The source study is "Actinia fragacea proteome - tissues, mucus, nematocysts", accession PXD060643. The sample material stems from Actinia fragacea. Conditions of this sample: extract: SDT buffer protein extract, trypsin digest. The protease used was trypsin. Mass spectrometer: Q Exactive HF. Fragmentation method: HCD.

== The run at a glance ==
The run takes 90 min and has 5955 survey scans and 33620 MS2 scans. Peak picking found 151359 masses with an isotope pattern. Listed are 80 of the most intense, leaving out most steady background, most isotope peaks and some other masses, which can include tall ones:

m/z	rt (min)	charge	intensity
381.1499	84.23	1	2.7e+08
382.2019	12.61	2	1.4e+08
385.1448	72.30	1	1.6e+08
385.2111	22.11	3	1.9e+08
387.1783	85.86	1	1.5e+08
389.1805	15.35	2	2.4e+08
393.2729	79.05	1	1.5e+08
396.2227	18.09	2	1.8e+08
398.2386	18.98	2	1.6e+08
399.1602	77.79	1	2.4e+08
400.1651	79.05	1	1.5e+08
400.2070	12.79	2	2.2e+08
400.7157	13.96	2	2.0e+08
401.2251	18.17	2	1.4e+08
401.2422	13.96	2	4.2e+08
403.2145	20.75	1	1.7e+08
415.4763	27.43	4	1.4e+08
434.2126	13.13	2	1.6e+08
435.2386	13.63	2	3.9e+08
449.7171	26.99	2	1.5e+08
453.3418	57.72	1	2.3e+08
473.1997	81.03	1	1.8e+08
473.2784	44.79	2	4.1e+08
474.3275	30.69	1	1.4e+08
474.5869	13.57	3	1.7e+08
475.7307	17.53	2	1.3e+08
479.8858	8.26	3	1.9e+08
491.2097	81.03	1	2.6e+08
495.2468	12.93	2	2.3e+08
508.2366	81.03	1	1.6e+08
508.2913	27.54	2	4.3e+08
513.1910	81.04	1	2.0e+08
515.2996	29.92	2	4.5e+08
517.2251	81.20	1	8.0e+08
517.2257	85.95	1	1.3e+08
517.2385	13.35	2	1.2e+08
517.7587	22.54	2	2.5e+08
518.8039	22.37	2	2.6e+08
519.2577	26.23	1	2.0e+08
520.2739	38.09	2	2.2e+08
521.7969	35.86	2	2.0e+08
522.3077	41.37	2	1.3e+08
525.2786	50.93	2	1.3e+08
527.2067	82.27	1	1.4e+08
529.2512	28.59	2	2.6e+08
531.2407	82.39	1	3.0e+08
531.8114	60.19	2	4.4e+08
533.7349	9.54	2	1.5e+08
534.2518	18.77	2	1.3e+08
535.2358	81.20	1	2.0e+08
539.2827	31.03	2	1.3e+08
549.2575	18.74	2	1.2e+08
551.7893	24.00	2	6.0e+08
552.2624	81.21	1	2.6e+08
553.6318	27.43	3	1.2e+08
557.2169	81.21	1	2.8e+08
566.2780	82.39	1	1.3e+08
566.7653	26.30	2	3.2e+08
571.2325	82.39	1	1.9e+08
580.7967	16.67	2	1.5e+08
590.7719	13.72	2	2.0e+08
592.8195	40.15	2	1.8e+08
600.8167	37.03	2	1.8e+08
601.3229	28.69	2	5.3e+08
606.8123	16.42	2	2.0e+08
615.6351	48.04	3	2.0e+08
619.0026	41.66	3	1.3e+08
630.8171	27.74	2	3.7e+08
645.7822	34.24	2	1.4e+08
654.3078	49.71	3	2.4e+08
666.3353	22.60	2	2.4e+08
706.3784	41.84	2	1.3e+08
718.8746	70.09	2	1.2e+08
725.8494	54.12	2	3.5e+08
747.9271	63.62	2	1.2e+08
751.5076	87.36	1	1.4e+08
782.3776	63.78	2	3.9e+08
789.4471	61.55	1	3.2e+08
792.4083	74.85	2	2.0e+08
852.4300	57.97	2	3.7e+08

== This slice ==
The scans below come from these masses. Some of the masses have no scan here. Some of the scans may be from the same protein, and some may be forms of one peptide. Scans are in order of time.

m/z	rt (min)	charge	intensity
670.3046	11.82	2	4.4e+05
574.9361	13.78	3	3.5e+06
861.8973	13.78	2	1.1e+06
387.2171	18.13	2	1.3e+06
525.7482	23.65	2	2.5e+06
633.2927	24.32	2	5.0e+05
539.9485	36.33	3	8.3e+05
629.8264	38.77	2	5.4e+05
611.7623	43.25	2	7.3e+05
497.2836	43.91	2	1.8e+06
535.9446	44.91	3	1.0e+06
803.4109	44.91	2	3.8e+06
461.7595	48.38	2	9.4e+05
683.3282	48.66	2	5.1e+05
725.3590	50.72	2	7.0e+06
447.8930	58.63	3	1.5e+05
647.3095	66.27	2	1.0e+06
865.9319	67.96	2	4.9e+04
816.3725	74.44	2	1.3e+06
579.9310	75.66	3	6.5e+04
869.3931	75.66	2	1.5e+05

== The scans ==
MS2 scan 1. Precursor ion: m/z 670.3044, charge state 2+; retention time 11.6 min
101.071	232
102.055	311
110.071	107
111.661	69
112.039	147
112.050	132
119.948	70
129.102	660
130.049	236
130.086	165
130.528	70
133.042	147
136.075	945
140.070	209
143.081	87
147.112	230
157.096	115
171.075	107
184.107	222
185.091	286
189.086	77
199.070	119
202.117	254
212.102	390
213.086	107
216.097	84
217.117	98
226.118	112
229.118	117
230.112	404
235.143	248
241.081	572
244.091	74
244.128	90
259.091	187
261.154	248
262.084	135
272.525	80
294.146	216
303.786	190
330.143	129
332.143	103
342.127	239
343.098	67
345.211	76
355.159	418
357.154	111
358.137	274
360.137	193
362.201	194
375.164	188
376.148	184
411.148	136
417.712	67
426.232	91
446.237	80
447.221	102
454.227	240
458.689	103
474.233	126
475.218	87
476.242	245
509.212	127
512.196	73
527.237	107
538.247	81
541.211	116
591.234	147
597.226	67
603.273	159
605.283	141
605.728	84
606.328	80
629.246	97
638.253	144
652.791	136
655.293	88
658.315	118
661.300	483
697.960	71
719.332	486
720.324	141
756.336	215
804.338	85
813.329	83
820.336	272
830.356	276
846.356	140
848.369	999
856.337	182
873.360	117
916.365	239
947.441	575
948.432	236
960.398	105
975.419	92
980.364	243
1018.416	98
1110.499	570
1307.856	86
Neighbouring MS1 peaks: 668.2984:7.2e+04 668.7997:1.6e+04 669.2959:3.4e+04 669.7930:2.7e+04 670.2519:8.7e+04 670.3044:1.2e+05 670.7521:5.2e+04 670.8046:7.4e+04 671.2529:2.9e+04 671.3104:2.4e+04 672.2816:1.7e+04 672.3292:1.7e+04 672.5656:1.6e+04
Labelled peaks: no ion series assigned
Leading candidate: no reliable match

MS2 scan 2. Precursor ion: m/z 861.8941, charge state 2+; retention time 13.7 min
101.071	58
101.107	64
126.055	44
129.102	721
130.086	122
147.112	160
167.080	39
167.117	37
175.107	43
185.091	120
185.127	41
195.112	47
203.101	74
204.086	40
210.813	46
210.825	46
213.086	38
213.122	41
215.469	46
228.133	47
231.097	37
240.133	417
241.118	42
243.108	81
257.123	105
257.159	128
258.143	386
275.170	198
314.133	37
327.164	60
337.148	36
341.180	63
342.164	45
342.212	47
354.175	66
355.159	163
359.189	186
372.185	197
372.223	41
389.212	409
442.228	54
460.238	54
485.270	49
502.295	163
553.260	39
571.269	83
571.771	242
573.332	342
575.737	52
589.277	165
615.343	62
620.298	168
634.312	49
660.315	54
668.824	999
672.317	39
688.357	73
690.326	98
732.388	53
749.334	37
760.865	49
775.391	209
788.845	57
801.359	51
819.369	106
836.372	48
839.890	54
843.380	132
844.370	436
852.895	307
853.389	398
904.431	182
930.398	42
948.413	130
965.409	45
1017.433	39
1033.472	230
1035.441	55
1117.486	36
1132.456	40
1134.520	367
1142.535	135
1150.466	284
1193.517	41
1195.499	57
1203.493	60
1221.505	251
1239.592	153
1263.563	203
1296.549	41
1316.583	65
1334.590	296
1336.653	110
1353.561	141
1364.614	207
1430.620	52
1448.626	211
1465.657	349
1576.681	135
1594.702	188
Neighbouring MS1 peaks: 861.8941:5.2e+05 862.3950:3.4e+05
Labelled peaks:
| m/z | ion |
|---|---|
| 101.07 | Q immonium |
| 101.11 | a1 |
| 129.10 | y1-H2O |
| 130.09 | y1-NH3 |
| 147.11 | y1 |
| 175.11 | int TT-CO |
| 185.09 | int TT-H2O |
| 185.13 | int AL |
| 203.10 | int TT |
| 213.09 | int ET-H2O |
| 228.13 | int LN |
| 231.10 | int ET |
| 240.13 | b2-H2O |
| 241.12 | b2-NH3 |
| 243.11 | int NQ |
| 257.16 | y2-H2O |
| 258.14 | b2 |
| 275.17 | y2 |
| 341.18 | b3-H2O |
| 342.16 | b3-NH3 |
| 359.19 | b3 |
| 372.19 | y3-NH3 |
| 389.21 | y3 |
| 442.23 | b4-H2O |
| 460.24 | b4 |
| 485.27 | y4-NH3 |
| 502.30 | y4 |
| 571.27 | b5-H2O |
| 573.33 | y5 |
| 575.74 | b10(2+) |
| 589.28 | b5 |
| 672.32 | b6-H2O |
| 688.36 | y6 |
| 690.33 | b6 |
| 775.39 | y7 |
| 788.85 | b14(2+) |
| 801.36 | b7-H2O |
| 819.37 | b7 |
| 852.90 | prec-H2O(2+) |
| 853.39 | prec-NH3(2+) |
| 904.43 | y8 |
| 930.40 | b8-H2O |
| 948.41 | b8 |
| 1017.43 | b9-H2O |
| 1033.47 | y9 |
| 1035.44 | b9 |
| 1117.49 | y10-NH3 |
| 1132.46 | b10-H2O |
| 1134.52 | y10 |
| 1150.47 | b10 |
| 1193.52 | a11 |
| 1203.49 | b11-H2O |
| 1221.51 | b11 |
| 1263.56 | y11 |
| 1316.58 | b12-H2O |
| 1334.59 | b12 |
| 1364.61 | y12 |
| 1430.62 | b13-H2O |
| 1448.63 | b13 |
| 1465.66 | y13 |
| 1576.68 | b14 |
| 1594.70 | y14 |
Leading candidate: KETTETEESDALNQK, probable

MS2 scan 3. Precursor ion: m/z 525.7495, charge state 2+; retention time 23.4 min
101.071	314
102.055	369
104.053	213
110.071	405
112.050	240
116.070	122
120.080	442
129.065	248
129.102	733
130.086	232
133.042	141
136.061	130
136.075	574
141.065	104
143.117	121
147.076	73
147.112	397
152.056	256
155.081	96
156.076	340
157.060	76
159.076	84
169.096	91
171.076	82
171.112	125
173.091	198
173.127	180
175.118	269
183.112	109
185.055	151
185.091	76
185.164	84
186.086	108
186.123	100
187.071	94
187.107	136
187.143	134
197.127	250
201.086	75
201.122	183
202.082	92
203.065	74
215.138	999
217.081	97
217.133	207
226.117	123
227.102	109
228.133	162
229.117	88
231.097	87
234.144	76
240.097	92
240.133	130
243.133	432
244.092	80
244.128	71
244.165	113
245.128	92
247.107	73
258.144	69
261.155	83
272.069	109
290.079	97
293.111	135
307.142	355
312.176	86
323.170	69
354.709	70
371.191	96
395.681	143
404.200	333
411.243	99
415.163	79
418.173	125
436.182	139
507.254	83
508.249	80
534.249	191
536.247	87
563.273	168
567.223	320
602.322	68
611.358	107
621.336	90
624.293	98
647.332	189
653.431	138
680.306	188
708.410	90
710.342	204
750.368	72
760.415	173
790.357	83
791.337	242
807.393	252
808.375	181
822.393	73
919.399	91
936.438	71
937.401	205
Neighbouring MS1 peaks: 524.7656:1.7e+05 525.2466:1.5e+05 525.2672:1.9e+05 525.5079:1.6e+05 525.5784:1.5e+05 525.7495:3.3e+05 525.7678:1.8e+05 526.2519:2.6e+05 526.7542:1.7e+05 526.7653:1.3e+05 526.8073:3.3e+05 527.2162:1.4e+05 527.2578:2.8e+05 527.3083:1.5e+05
Labelled peaks:
| m/z | ion |
|---|---|
| 101.07 | Q immonium |
| 102.06 | E immonium |
| 104.05 | M immonium |
| 129.10 | y1-H2O |
| 130.09 | y1-NH3 |
| 133.04 | C(cam) immonium |
| 147.11 | y1 |
| 215.14 | a2 |
| 243.13 | b2 |
| 307.14 | y2 |
| 371.19 | b3 |
| 395.68 | y6-H2O(2+) |
| 418.17 | y3-H2O |
| 436.18 | y3 |
| 567.22 | y4 |
| 680.31 | y5 |
| 790.36 | y6-H2O |
| 791.34 | y6-NH3 |
| 919.40 | y7-H2O |
| 937.40 | y7 |
Leading candidate: IEQLMEC[Carbamidomethyl]K, secure

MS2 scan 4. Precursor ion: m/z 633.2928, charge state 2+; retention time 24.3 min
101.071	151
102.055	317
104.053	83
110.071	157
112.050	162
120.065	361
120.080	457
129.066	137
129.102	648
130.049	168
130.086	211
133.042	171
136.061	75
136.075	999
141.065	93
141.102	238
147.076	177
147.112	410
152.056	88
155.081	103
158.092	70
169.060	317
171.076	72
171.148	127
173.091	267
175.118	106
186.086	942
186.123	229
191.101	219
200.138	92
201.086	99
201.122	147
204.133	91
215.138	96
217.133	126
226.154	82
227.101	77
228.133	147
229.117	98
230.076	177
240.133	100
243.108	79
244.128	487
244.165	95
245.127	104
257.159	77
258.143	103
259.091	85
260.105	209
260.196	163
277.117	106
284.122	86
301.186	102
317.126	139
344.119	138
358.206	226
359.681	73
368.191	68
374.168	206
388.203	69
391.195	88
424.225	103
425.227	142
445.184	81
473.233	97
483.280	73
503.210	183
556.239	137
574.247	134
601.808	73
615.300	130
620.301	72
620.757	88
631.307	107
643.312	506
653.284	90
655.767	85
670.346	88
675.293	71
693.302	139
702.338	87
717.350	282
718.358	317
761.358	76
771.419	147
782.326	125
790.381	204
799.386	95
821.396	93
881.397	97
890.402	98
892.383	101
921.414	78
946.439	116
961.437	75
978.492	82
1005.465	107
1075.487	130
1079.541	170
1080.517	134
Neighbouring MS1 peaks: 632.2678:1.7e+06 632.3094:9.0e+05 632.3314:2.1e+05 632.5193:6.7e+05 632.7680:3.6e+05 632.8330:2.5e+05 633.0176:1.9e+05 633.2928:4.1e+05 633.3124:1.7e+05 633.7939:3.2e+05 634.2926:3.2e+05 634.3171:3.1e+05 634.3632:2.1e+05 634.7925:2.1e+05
Labelled peaks:
| m/z | ion |
|---|---|
| 101.07 | Q immonium |
| 102.06 | y1-H2O |
| 104.05 | M immonium |
| 120.07 | y1 |
| 120.08 | F immonium |
| 158.09 | a2 |
| 169.06 | b2-NH3 |
| 173.09 | y2-H2O |
| 186.09 | b2 |
| 191.10 | y2 |
| 317.13 | b3 |
| 374.17 | int PFE |
| 445.18 | b4 |
| 503.21 | int PFEE |
| 574.25 | int PFEEA |
| 675.29 | y6-H2O |
| 693.30 | y6 |
| 799.39 | b7-H2O |
| 821.40 | y7 |
| 946.44 | b8 |
| 1075.49 | b9 |
Leading candidate: GQMQKPFEEAT, secure

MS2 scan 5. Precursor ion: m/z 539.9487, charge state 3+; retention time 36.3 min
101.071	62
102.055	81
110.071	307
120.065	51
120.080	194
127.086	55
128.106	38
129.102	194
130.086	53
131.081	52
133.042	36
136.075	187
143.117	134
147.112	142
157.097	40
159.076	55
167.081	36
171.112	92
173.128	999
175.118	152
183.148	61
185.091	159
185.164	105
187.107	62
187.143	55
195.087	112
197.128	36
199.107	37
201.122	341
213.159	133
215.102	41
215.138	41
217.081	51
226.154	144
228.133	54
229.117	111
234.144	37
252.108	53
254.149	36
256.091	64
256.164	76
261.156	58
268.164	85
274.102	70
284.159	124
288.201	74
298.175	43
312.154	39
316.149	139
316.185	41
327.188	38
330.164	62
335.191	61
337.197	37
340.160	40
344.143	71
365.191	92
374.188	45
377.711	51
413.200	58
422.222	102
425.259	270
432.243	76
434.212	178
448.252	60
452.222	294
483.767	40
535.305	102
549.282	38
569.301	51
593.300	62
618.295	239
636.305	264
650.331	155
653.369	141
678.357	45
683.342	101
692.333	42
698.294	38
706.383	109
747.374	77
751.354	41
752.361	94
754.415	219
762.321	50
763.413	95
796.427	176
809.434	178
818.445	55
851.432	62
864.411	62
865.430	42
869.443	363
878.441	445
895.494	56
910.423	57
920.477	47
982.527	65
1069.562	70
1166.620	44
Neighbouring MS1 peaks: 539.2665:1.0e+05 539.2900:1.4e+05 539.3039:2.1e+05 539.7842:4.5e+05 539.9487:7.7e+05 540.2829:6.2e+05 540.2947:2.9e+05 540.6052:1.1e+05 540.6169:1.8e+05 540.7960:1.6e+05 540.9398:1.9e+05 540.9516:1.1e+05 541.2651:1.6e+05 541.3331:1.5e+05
Labelled peaks:
| m/z | ion |
|---|---|
| 110.07 | H immonium |
| 175.12 | y1 |
| 195.09 | b2 |
| 228.13 | int GGL |
| 252.11 | b3 |
| 288.20 | y2 |
| 298.18 | int LSP |
| 312.15 | int IDT-H2O |
| 316.15 | int SID |
| 327.19 | y5(2+) |
| 330.16 | int IDT |
| 337.20 | a4 |
| 365.19 | b4 |
| 377.71 | y6(2+) |
| 413.20 | int PSID |
| 425.26 | y3 |
| 434.21 | b5-H2O |
| 452.22 | b5 |
| 618.30 | b7-H2O |
| 636.31 | b7 |
| 653.37 | y5 |
| 754.42 | y6 |
| 851.43 | y7-H2O |
| 864.41 | b9 |
| 869.44 | y7 |
| 982.53 | y8 |
| 1069.56 | y9 |
| 1166.62 | y10 |
Leading candidate: HGGLSPSIDTLDHIR, secure

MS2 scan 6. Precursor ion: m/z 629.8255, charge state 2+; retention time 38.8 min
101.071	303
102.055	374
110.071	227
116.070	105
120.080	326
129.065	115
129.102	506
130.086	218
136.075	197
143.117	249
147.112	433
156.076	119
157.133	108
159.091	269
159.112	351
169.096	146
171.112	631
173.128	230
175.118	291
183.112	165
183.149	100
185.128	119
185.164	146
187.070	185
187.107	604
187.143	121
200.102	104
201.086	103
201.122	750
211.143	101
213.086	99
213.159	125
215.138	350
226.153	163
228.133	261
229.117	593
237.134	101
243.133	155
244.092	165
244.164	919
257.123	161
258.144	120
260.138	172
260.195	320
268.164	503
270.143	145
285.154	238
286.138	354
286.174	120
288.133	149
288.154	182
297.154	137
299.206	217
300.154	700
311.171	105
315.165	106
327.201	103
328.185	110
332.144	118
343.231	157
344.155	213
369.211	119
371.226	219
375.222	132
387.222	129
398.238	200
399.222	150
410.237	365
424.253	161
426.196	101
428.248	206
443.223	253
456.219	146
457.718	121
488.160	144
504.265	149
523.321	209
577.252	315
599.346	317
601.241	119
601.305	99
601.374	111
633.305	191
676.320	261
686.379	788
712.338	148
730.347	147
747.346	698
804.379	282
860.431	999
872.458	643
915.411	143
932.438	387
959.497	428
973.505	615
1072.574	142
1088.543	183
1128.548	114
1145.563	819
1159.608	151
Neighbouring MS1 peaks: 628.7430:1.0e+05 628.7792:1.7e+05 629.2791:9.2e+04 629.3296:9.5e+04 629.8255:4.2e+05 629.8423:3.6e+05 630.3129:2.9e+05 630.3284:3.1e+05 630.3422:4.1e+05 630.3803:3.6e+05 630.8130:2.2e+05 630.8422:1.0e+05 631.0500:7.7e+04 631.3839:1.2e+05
Labelled peaks:
| m/z | ion |
|---|---|
| 102.06 | E immonium |
| 129.10 | y1-H2O |
| 130.09 | y1-NH3 |
| 143.12 | a2 |
| 147.11 | y1 |
| 171.11 | b2 |
| 260.20 | y2 |
| 286.14 | int GEV |
| 300.15 | b3 |
| 327.20 | int VLN |
| 371.23 | a4 |
| 375.22 | y3 |
| 399.22 | b4 |
| 488.16 | int NEED |
| 504.27 | y4 |
| 633.31 | y5 |
| 747.35 | y6 |
| 860.43 | y7 |
| 959.50 | y8 |
| 1088.54 | y9 |
| 1145.56 | y10 |
Leading candidate: IGEVLNEEDLK, secure

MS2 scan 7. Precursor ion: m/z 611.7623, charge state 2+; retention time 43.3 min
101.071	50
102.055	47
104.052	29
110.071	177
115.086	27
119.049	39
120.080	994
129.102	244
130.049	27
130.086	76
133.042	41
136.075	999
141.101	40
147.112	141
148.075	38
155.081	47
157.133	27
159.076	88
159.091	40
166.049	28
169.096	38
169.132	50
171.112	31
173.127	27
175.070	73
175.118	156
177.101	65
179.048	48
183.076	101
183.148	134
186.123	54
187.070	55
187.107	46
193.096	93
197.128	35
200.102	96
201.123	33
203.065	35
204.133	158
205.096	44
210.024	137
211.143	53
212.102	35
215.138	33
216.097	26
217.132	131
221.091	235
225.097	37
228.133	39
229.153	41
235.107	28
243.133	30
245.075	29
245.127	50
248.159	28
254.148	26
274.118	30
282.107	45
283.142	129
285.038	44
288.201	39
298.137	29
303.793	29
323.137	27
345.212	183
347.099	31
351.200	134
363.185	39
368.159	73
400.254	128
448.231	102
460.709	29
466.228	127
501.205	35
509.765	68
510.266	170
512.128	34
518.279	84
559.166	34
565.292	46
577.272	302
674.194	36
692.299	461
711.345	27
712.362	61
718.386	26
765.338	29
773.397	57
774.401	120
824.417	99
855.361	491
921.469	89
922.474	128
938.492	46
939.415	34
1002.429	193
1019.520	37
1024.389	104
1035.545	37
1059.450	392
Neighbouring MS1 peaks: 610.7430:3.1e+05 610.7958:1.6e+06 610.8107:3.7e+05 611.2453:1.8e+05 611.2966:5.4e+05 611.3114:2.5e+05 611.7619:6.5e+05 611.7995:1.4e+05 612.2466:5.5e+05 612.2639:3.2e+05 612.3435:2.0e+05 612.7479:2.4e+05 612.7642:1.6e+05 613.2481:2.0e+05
Labelled peaks:
| m/z | ion |
|---|---|
| 102.06 | E immonium |
| 120.08 | F immonium |
| 133.04 | C(cam) immonium |
| 136.08 | Y immonium |
| 175.12 | y1 |
| 177.10 | int GF-CO |
| 193.10 | a2 |
| 205.10 | int GF |
| 221.09 | b2 |
| 245.08 | int DE |
| 274.12 | int C[Carbamidomethyl]L |
| 288.20 | y2 |
| 368.16 | b3 |
| 448.23 | y3 |
| 577.27 | y4 |
| 692.30 | y5 |
| 855.36 | y6 |
| 1002.43 | y7 |
| 1059.45 | y8 |
Leading candidate: YGFYDEC[Carbamidomethyl]LR, secure

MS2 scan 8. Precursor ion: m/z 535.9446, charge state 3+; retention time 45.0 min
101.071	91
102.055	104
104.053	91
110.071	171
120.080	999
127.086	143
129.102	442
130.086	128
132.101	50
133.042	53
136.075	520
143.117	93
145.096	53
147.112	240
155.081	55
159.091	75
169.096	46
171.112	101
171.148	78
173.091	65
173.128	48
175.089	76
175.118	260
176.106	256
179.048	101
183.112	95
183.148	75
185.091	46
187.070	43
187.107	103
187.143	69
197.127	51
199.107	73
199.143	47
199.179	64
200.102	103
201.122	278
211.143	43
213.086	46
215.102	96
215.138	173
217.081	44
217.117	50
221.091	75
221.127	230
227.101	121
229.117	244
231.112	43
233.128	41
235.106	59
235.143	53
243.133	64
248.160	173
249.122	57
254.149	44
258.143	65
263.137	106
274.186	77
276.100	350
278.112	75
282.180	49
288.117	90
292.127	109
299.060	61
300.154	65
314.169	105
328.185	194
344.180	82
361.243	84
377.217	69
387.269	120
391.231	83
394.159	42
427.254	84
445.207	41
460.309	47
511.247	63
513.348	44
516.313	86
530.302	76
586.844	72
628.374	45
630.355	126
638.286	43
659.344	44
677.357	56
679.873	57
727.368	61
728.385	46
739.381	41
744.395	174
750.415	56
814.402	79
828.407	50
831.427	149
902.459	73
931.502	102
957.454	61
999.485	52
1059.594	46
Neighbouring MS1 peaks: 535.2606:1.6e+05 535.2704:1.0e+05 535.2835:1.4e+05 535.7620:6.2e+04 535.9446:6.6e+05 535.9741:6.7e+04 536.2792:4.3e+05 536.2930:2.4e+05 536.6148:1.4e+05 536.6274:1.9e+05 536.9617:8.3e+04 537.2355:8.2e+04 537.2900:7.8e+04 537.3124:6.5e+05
Labelled peaks:
| m/z | ion |
|---|---|
| 102.06 | E immonium |
| 136.08 | Y immonium |
| 175.12 | y1 |
| 201.12 | a2 |
| 229.12 | b2 |
| 274.19 | y2 |
| 314.17 | int DVV |
| 328.19 | b3 |
| 387.27 | y3 |
| 427.25 | b4 |
| 516.31 | y4 |
| 630.36 | y5 |
| 727.37 | y6-NH3 |
| 744.40 | y6 |
| 814.40 | y7-NH3 |
| 831.43 | y7 |
| 902.46 | y8 |
| 999.49 | y9-NH3 |
Leading candidate: IDVVYNASNNELVR, secure

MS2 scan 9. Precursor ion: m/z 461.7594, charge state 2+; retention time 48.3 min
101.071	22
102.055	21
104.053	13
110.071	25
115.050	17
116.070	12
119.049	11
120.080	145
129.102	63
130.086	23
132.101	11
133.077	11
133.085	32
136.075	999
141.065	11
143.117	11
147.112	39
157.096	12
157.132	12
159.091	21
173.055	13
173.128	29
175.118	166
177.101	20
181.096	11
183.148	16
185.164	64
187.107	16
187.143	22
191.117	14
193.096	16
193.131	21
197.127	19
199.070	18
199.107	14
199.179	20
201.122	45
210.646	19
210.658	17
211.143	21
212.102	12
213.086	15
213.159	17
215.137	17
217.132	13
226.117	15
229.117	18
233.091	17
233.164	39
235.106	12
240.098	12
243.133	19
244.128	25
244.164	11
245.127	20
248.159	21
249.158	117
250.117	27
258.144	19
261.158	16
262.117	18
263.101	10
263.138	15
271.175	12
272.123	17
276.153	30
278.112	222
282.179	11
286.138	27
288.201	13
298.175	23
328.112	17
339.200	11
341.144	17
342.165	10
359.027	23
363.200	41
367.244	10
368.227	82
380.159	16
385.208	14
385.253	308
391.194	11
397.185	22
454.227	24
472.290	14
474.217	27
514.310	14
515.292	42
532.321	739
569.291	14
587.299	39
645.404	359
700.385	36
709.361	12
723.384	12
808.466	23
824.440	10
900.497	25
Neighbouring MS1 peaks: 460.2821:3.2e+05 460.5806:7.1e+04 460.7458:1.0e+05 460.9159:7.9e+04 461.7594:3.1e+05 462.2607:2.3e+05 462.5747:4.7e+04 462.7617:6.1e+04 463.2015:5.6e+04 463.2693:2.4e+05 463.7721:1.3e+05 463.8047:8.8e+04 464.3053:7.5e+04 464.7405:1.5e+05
Labelled peaks:
| m/z | ion |
|---|---|
| 120.08 | F immonium |
| 175.12 | y1 |
| 226.12 | b2-H2O |
| 244.13 | b2 |
| 271.18 | y2-NH3 |
| 288.20 | y2 |
| 363.20 | a3 |
| 367.24 | y3-H2O |
| 368.23 | y3-NH3 |
| 385.25 | y3 |
| 391.19 | b3 |
| 514.31 | y4-H2O |
| 515.29 | y4-NH3 |
| 532.32 | y4 |
Leading candidate: KDFFPLR, uncertain

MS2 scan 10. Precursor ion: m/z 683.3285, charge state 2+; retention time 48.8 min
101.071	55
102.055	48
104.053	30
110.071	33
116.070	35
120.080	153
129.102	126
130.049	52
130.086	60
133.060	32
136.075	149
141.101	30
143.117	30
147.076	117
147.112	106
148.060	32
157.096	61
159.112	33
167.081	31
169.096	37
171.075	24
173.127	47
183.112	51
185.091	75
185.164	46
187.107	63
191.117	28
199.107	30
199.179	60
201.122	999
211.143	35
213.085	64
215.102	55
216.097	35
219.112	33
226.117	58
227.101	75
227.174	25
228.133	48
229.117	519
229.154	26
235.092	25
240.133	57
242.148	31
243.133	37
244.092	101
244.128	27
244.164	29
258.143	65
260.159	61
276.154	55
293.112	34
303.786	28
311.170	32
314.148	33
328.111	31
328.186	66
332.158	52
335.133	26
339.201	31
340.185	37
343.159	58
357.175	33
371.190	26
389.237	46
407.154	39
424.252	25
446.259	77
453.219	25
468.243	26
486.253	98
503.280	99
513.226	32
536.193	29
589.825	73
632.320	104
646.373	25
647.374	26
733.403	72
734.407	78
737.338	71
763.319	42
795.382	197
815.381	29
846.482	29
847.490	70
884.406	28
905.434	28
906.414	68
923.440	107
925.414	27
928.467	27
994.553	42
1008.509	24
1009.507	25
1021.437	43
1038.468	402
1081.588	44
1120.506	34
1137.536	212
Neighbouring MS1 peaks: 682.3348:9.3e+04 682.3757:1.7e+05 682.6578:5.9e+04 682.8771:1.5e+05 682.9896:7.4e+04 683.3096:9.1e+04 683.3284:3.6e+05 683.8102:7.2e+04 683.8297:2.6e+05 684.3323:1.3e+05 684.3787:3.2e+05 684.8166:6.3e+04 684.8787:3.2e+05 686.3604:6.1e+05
Labelled peaks:
| m/z | ion |
|---|---|
| 101.07 | Q immonium |
| 102.06 | E immonium |
| 129.10 | y1-H2O |
| 130.09 | y1-NH3 |
| 136.08 | Y immonium |
| 147.11 | y1 |
| 187.11 | int VD-CO |
| 201.12 | a2 |
| 215.10 | int VD |
| 216.10 | int DQ-CO |
| 228.13 | int NL |
| 229.12 | b2 |
| 243.13 | int LE |
| 244.09 | int DQ |
| 258.14 | y2-H2O |
| 276.15 | y2 |
| 293.11 | int YE |
| 328.19 | b3 |
| 343.16 | int VDQ |
| 357.18 | int ENL |
| 389.24 | y3 |
| 407.15 | int DQY |
| 453.22 | y7-H2O(2+) |
| 486.25 | y4-NH3 |
| 503.28 | y4 |
| 536.19 | int DQYE |
| 632.32 | y5 |
| 795.38 | y6 |
| 905.43 | y7-H2O |
| 906.41 | y7-NH3 |
| 923.44 | y7 |
| 1021.44 | y8-NH3 |
| 1038.47 | y8 |
| 1120.51 | y9-NH3 |
| 1137.54 | y9 |
Leading candidate: DIVDQYENLEK, secure

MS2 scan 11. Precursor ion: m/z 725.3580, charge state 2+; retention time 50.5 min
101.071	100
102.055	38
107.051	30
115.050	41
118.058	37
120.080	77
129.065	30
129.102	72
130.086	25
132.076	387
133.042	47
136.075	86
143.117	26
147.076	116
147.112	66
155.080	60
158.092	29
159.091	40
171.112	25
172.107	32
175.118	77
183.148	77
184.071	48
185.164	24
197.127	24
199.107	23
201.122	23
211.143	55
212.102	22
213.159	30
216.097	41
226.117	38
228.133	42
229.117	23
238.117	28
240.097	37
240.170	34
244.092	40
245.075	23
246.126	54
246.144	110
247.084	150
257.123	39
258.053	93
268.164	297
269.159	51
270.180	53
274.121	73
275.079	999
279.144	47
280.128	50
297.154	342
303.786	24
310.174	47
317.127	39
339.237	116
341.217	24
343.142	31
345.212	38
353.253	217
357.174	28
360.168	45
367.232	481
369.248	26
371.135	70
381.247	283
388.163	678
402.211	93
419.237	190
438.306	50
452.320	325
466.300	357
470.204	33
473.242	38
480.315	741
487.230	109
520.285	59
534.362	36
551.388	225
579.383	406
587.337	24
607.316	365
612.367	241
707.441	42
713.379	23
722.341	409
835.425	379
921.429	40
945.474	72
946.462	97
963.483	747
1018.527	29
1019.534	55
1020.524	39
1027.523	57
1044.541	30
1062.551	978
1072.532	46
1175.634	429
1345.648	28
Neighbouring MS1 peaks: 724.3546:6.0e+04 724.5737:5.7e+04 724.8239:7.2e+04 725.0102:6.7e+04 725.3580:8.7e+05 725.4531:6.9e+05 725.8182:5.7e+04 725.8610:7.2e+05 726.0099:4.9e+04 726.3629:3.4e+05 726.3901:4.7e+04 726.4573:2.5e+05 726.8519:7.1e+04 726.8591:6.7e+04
Labelled peaks:
| m/z | ion |
|---|---|
| 101.07 | Q immonium |
| 120.08 | F immonium |
| 133.04 | C(cam) immonium |
| 158.09 | y1-NH3 |
| 171.11 | int TP-CO |
| 175.12 | y1 |
| 185.16 | int IV-CO |
| 199.11 | int TP |
| 201.12 | int ID-CO |
| 213.16 | int IV |
| 228.13 | int VQ |
| 229.12 | int ID |
| 246.13 | int C[Carbamidomethyl]I-CO |
| 247.08 | a2 |
| 258.05 | b2-NH3 |
| 274.12 | int C[Carbamidomethyl]I |
| 275.08 | b2 |
| 341.22 | int IVQ |
| 357.17 | int QID |
| 360.17 | a3 |
| 371.14 | b3-NH3 |
| 388.16 | b3 |
| 402.21 | y3-NH3 |
| 419.24 | y3 |
| 470.20 | b4-NH3 |
| 473.24 | y8-H2O(2+) |
| 487.23 | b4 |
| 520.29 | y4 |
| 607.32 | y5 |
| 722.34 | y6 |
| 835.43 | y7 |
| 945.47 | y8-H2O |
| 946.46 | y8-NH3 |
| 963.48 | y8 |
| 1044.54 | y9-H2O |
| 1062.55 | y9 |
| 1175.63 | y10 |
Leading candidate: NC[Carbamidomethyl]IVQIDSTPFR, secure

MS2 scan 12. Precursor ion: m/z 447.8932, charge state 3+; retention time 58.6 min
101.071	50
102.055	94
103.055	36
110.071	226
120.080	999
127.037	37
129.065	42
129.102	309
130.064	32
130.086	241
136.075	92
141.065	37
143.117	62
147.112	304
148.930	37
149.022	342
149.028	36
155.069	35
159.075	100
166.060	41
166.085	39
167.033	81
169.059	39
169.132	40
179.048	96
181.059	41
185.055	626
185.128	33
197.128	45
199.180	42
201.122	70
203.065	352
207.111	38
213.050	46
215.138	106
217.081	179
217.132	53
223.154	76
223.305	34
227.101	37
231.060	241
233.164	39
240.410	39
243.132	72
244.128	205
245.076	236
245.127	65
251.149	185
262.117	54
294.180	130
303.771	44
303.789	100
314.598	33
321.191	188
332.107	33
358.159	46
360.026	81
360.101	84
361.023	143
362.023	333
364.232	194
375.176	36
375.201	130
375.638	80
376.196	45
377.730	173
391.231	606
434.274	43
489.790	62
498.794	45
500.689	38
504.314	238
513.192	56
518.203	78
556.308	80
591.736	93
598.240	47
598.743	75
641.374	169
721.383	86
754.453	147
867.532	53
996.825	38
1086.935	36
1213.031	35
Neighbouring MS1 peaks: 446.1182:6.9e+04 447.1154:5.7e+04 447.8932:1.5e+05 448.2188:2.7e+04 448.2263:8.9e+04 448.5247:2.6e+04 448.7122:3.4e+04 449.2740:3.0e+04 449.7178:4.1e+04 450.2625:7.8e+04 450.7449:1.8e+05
Labelled peaks:
| m/z | ion |
|---|---|
| 102.06 | E immonium |
| 110.07 | H immonium |
| 120.08 | F immonium |
| 129.10 | y1-H2O |
| 130.09 | y1-NH3 |
| 147.11 | y1 |
| 203.07 | a2 |
| 213.05 | b2-H2O |
| 215.14 | int EI-CO |
| 217.08 | int DE-CO |
| 217.13 | int PF-CO |
| 223.15 | int LH-CO |
| 231.06 | b2 |
| 243.13 | int EI |
| 245.08 | int DE |
| 245.13 | int PF |
| 251.15 | int LH |
| 294.18 | y2 |
| 321.19 | y5(2+) |
| 358.16 | int DEI |
| 360.10 | int DDE |
| 364.23 | int ILH |
| 377.73 | y6(2+) |
| 391.23 | y3 |
| 434.27 | y7(2+) |
| 489.79 | y8-H2O(2+) |
| 498.79 | y8(2+) |
| 504.31 | y4 |
| 556.31 | y9(2+) |
| 641.37 | y5 |
| 754.45 | y6 |
| 867.53 | y7 |
Leading candidate: DDDEILHLPFK, secure

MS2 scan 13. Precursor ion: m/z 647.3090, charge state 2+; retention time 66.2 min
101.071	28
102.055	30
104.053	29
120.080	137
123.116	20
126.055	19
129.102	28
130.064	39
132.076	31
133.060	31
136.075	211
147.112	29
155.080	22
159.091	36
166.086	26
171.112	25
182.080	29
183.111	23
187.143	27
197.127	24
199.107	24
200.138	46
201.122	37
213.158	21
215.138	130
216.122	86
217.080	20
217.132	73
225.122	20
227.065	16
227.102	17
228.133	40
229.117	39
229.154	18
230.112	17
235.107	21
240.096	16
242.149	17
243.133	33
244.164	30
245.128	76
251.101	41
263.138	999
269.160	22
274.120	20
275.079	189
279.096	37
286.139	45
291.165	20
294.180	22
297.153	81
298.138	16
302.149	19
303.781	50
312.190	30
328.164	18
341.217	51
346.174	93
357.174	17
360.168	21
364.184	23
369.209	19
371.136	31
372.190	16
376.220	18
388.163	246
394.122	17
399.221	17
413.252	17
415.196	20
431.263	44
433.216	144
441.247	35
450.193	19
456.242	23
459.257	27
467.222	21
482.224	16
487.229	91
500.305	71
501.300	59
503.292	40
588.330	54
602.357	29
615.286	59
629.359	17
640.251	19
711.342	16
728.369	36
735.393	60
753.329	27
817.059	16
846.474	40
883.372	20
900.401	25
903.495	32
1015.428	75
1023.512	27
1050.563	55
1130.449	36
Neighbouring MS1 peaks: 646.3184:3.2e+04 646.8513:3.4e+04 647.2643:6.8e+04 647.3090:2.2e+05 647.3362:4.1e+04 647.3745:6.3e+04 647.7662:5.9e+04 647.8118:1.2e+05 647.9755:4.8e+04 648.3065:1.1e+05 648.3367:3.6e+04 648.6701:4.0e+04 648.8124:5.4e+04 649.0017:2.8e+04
Relative to scan 11, the neutral mass is about 156.10 Da lighter. Shared peaks include scan 11's b2, b3 and b4. Moved by the same mass: scan 11's y3 to 263.14 (y2 here), y4 to 364.18 (y3 here).
Labelled peaks:
| m/z | ion |
|---|---|
| 101.07 | Q immonium |
| 120.08 | F immonium |
| 166.09 | y1 |
| 171.11 | int TP-CO |
| 199.11 | int TP |
| 200.14 | int VQ-CO |
| 201.12 | int ID-CO |
| 213.16 | int IV |
| 228.13 | int VQ |
| 229.12 | int ID |
| 242.15 | int QI |
| 245.13 | y2-H2O |
| 263.14 | y2 |
| 274.12 | int C[Carbamidomethyl]I |
| 275.08 | b2 |
| 286.14 | int STP |
| 341.22 | int IVQ |
| 346.17 | y3-H2O |
| 357.17 | int QID |
| 360.17 | a3 |
| 364.18 | y3 |
| 371.14 | b3-NH3 |
| 388.16 | b3 |
| 456.24 | int VQID |
| 487.23 | b4 |
| 615.29 | b5 |
| 711.34 | b6-NH3 |
| 728.37 | b6 |
Leading candidate: NC[Carbamidomethyl]IVQIDSTPF, secure

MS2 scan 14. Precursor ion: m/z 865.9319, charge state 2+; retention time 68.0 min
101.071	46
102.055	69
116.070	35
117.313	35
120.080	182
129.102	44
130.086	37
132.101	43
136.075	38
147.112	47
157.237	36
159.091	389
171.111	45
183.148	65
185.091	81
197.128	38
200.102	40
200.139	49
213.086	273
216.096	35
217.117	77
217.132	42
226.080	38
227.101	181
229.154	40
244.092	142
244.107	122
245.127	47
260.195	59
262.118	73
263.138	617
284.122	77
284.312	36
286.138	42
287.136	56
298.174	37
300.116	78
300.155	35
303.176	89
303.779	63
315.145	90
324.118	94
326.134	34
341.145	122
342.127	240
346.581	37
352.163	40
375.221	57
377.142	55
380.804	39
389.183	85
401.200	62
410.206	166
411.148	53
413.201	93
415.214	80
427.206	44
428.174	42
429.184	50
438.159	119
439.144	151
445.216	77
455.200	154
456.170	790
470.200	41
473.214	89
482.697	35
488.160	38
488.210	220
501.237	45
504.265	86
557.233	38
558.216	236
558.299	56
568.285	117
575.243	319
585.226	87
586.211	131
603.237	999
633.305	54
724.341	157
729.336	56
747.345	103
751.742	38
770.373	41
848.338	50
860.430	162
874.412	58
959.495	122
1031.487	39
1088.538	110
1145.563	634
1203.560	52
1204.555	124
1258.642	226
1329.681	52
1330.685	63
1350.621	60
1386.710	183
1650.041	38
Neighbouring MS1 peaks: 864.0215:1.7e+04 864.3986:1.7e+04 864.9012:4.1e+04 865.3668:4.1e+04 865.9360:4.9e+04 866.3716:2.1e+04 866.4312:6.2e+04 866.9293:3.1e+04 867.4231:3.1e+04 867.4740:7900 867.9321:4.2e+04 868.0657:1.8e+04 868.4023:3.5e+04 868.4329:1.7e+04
Compared with scan 6, this peptide measures about 472.21 Da heavier. The peaks in common include scan 6's y3, y4, y5, y6, y7, y8, y9 and y10.
Labelled peaks:
| m/z | ion |
|---|---|
| 102.06 | E immonium |
| 129.10 | y1-H2O |
| 130.09 | y1-NH3 |
| 147.11 | y1 |
| 159.09 | W immonium |
| 260.20 | y2 |
| 286.14 | int GEV |
| 300.16 | int IGE |
| 315.15 | int WGA |
| 375.22 | y3 |
| 445.22 | a5 |
| 455.20 | b5-H2O |
| 473.21 | b5 |
| 488.16 | int NEED |
| 504.27 | y4 |
| 568.29 | b6-H2O |
| 633.31 | y5 |
| 729.34 | y6-H2O |
| 747.35 | y6 |
| 860.43 | y7 |
| 959.50 | y8 |
| 1088.54 | y9 |
| 1145.56 | y10 |
| 1258.64 | y11 |
| 1329.68 | y12 |
| 1330.69 | y12+i |
| 1386.71 | y13 |
Leading candidate: GTWGAIGEVLNEEDLK, secure

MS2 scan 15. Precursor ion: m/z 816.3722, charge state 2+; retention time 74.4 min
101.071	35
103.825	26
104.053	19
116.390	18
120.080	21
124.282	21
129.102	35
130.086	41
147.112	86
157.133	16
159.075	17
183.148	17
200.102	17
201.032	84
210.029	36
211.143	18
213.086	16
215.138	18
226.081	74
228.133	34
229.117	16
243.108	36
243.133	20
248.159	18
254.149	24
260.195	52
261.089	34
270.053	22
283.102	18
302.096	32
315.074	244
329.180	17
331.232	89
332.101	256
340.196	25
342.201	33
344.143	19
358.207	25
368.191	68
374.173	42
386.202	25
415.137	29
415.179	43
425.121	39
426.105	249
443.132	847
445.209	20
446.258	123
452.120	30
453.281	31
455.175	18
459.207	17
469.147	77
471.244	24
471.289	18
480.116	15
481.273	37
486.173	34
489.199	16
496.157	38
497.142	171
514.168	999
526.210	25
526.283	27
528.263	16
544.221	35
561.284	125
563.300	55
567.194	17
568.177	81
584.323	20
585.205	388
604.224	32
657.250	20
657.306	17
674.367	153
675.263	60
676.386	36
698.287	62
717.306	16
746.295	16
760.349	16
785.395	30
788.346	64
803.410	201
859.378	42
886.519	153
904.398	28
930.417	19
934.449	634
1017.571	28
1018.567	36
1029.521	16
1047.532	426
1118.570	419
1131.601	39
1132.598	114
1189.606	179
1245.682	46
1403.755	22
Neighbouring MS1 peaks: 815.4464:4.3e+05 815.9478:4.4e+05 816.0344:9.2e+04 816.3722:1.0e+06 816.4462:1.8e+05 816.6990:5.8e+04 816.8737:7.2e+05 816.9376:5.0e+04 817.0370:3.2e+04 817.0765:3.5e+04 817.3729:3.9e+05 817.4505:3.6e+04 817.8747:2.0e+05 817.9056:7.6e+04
Labelled peaks:
| m/z | ion |
|---|---|
| 101.07 | Q immonium |
| 104.05 | M immonium |
| 129.10 | y1-H2O |
| 130.09 | y1-NH3 |
| 147.11 | y1 |
| 200.10 | int QA |
| 201.03 | b2 |
| 215.14 | int EL-CO |
| 229.12 | int LD |
| 243.11 | int NQ |
| 243.13 | int EL |
| 260.20 | y2 |
| 261.09 | int ME |
| 302.10 | int DDA |
| 315.07 | b3 |
| 331.23 | y3 |
| 344.14 | int LDD |
| 374.17 | int IME |
| 415.14 | a4 |
| 415.18 | int LDDA |
| 425.12 | b4-H2O |
| 426.11 | b4-NH3 |
| 443.13 | b4 |
| 445.21 | int AIME |
| 446.26 | y4 |
| 486.17 | a5 |
| 489.20 | int MELD |
| 496.16 | b5-H2O |
| 497.14 | b5-NH3 |
| 514.17 | b5 |
| 561.28 | y5 |
| 567.19 | b6-H2O |
| 568.18 | b6-NH3 |
| 585.21 | b6 |
| 674.37 | y6 |
| 698.29 | b7 |
| 785.40 | y7-H2O |
| 803.41 | y7 |
| 934.45 | y8 |
| 1029.52 | y9-H2O |
| 1047.53 | y9 |
| 1118.57 | y10 |
| 1189.61 | y11 |
Leading candidate: C[Pyro-carbamidomethyl]GNQAAIMELDDALK, favoured

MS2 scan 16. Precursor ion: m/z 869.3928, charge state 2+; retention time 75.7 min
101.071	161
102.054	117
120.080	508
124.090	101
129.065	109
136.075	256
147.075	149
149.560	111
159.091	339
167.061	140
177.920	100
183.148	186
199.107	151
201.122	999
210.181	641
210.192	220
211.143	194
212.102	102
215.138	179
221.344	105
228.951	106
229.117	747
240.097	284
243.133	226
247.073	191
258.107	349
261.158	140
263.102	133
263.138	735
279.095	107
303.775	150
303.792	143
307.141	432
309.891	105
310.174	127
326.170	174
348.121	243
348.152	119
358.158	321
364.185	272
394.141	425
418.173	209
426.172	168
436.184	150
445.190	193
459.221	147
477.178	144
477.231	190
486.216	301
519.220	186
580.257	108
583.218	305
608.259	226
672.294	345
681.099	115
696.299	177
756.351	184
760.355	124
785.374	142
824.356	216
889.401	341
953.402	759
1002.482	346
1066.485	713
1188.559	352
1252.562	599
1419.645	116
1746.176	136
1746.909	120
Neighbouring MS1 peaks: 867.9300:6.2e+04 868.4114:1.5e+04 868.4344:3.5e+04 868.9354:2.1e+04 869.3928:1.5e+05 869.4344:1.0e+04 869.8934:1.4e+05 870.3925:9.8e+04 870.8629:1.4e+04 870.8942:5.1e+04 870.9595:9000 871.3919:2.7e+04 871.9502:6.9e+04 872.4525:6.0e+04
Labelled peaks:
| m/z | ion |
|---|---|
| 101.07 | Q immonium |
| 102.05 | E immonium |
| 159.09 | W immonium |
| 201.12 | a2 |
| 229.12 | b2 |
| 307.14 | y2 |
| 358.16 | b3 |
| 418.17 | y3-H2O |
| 436.18 | y3 |
| 486.22 | b4 |
| 519.22 | y4-CH4SO |
| 583.22 | y4 |
| 672.29 | b5 |
| 696.30 | y5 |
| 760.36 | y6-CH4SO |
| 785.37 | b6 |
| 824.36 | y6 |
| 889.40 | y7-CH4SO |
| 953.40 | y7 |
| 1002.48 | y8-CH4SO |
| 1066.49 | y8 |
| 1188.56 | y9-CH4SO |
| 1252.56 | y9 |
Leading candidate: DLEQWIEQLM[Oxidation]EC[Carbamidomethyl]K, secure

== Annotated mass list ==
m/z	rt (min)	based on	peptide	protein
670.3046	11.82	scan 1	no label	-
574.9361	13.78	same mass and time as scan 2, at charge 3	KETTETEESDALNQK	40S ribosomal protein S8 (A0A6P8IUU3)
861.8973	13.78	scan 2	KETTETEESDALNQK	40S ribosomal protein S8 (A0A6P8IUU3)
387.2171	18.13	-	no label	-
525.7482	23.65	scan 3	IEQLMEC[Carbamidomethyl]K	Serine/threonine-protein phosphatase (A0A6P8J538)
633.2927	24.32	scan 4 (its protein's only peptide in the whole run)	GQMQKPFEEAT	Peptidyl-prolyl cis-trans isomerase (A0A6P8IUJ7) (rests on one peptide)
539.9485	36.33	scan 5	HGGLSPSIDTLDHIR	Serine/threonine-protein phosphatase (A0A6P8J538)
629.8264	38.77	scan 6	IGEVLNEEDLK	Programmed cell death protein 4 (A0A6P8HUW4)
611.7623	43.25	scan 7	YGFYDEC[Carbamidomethyl]LR	Serine/threonine-protein phosphatase (A0A6P8J538)
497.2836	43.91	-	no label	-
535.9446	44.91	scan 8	IDVVYNASNNELVR	40S ribosomal protein S8 (A0A6P8IUU3)
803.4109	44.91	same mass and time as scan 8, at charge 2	IDVVYNASNNELVR	40S ribosomal protein S8 (A0A6P8IUU3)
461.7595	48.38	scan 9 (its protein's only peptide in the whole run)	KDFFPLR (uncertain)	Uncharacterized protein LOC116294213 (A0A6P8HPU8), if the peptide is right (rests on one peptide)
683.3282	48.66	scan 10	DIVDQYENLEK	Alanine--glyoxylate aminotransferase (A0A6P8IH56)
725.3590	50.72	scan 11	NC[Carbamidomethyl]IVQIDSTPFR	40S ribosomal protein S8 (A0A6P8IUU3)
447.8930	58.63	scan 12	DDDEILHLPFK	Alanine--glyoxylate aminotransferase (A0A6P8IH56)
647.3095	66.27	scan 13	NC[Carbamidomethyl]IVQIDSTPF	40S ribosomal protein S8 (A0A6P8IUU3)
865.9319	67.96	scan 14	GTWGAIGEVLNEEDLK	Programmed cell death protein 4 (A0A6P8HUW4)
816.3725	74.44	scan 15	C[Pyro-carbamidomethyl]GNQAAIMELDDALK (uncertain)	Serine/threonine-protein phosphatase (A0A6P8J538), if the peptide is right
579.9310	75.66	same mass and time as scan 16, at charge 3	DLEQWIEQLM[Oxidation]EC[Carbamidomethyl]K	Serine/threonine-protein phosphatase (A0A6P8J538)
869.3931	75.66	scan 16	DLEQWIEQLM[Oxidation]EC[Carbamidomethyl]K	Serine/threonine-protein phosphatase (A0A6P8J538)

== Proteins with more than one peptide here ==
- Scans 2, 8, 11 and 13: 4 peptides of 40S ribosomal protein S8 (LOC116305119, A0A6P8IUU3, Actinia tenebrosa). These scans cover residues 79-92, 99-110 and 129-143 of its 211 residues.
- Scans 3, 5, 7 and 16: 4 peptides of Serine/threonine-protein phosphatase (LOC116308487, A0A6P8J538, Actinia tenebrosa). These scans cover residues 10-22, 128-136 and 168-182 of its 310 residues. Scan 15 may belong here too.
- Scans 6 and 14: 2 peptides of Programmed cell death protein 4 (LOC116296343, A0A6P8HUW4, Actinia tenebrosa). These scans cover residues 81-96 of its 434 residues.
- Scans 10 and 12: 2 peptides of Alanine--glyoxylate aminotransferase (LOC116301113, A0A6P8IH56, Actinia tenebrosa). These scans cover residues 40-50 and 274-284 of its 422 residues.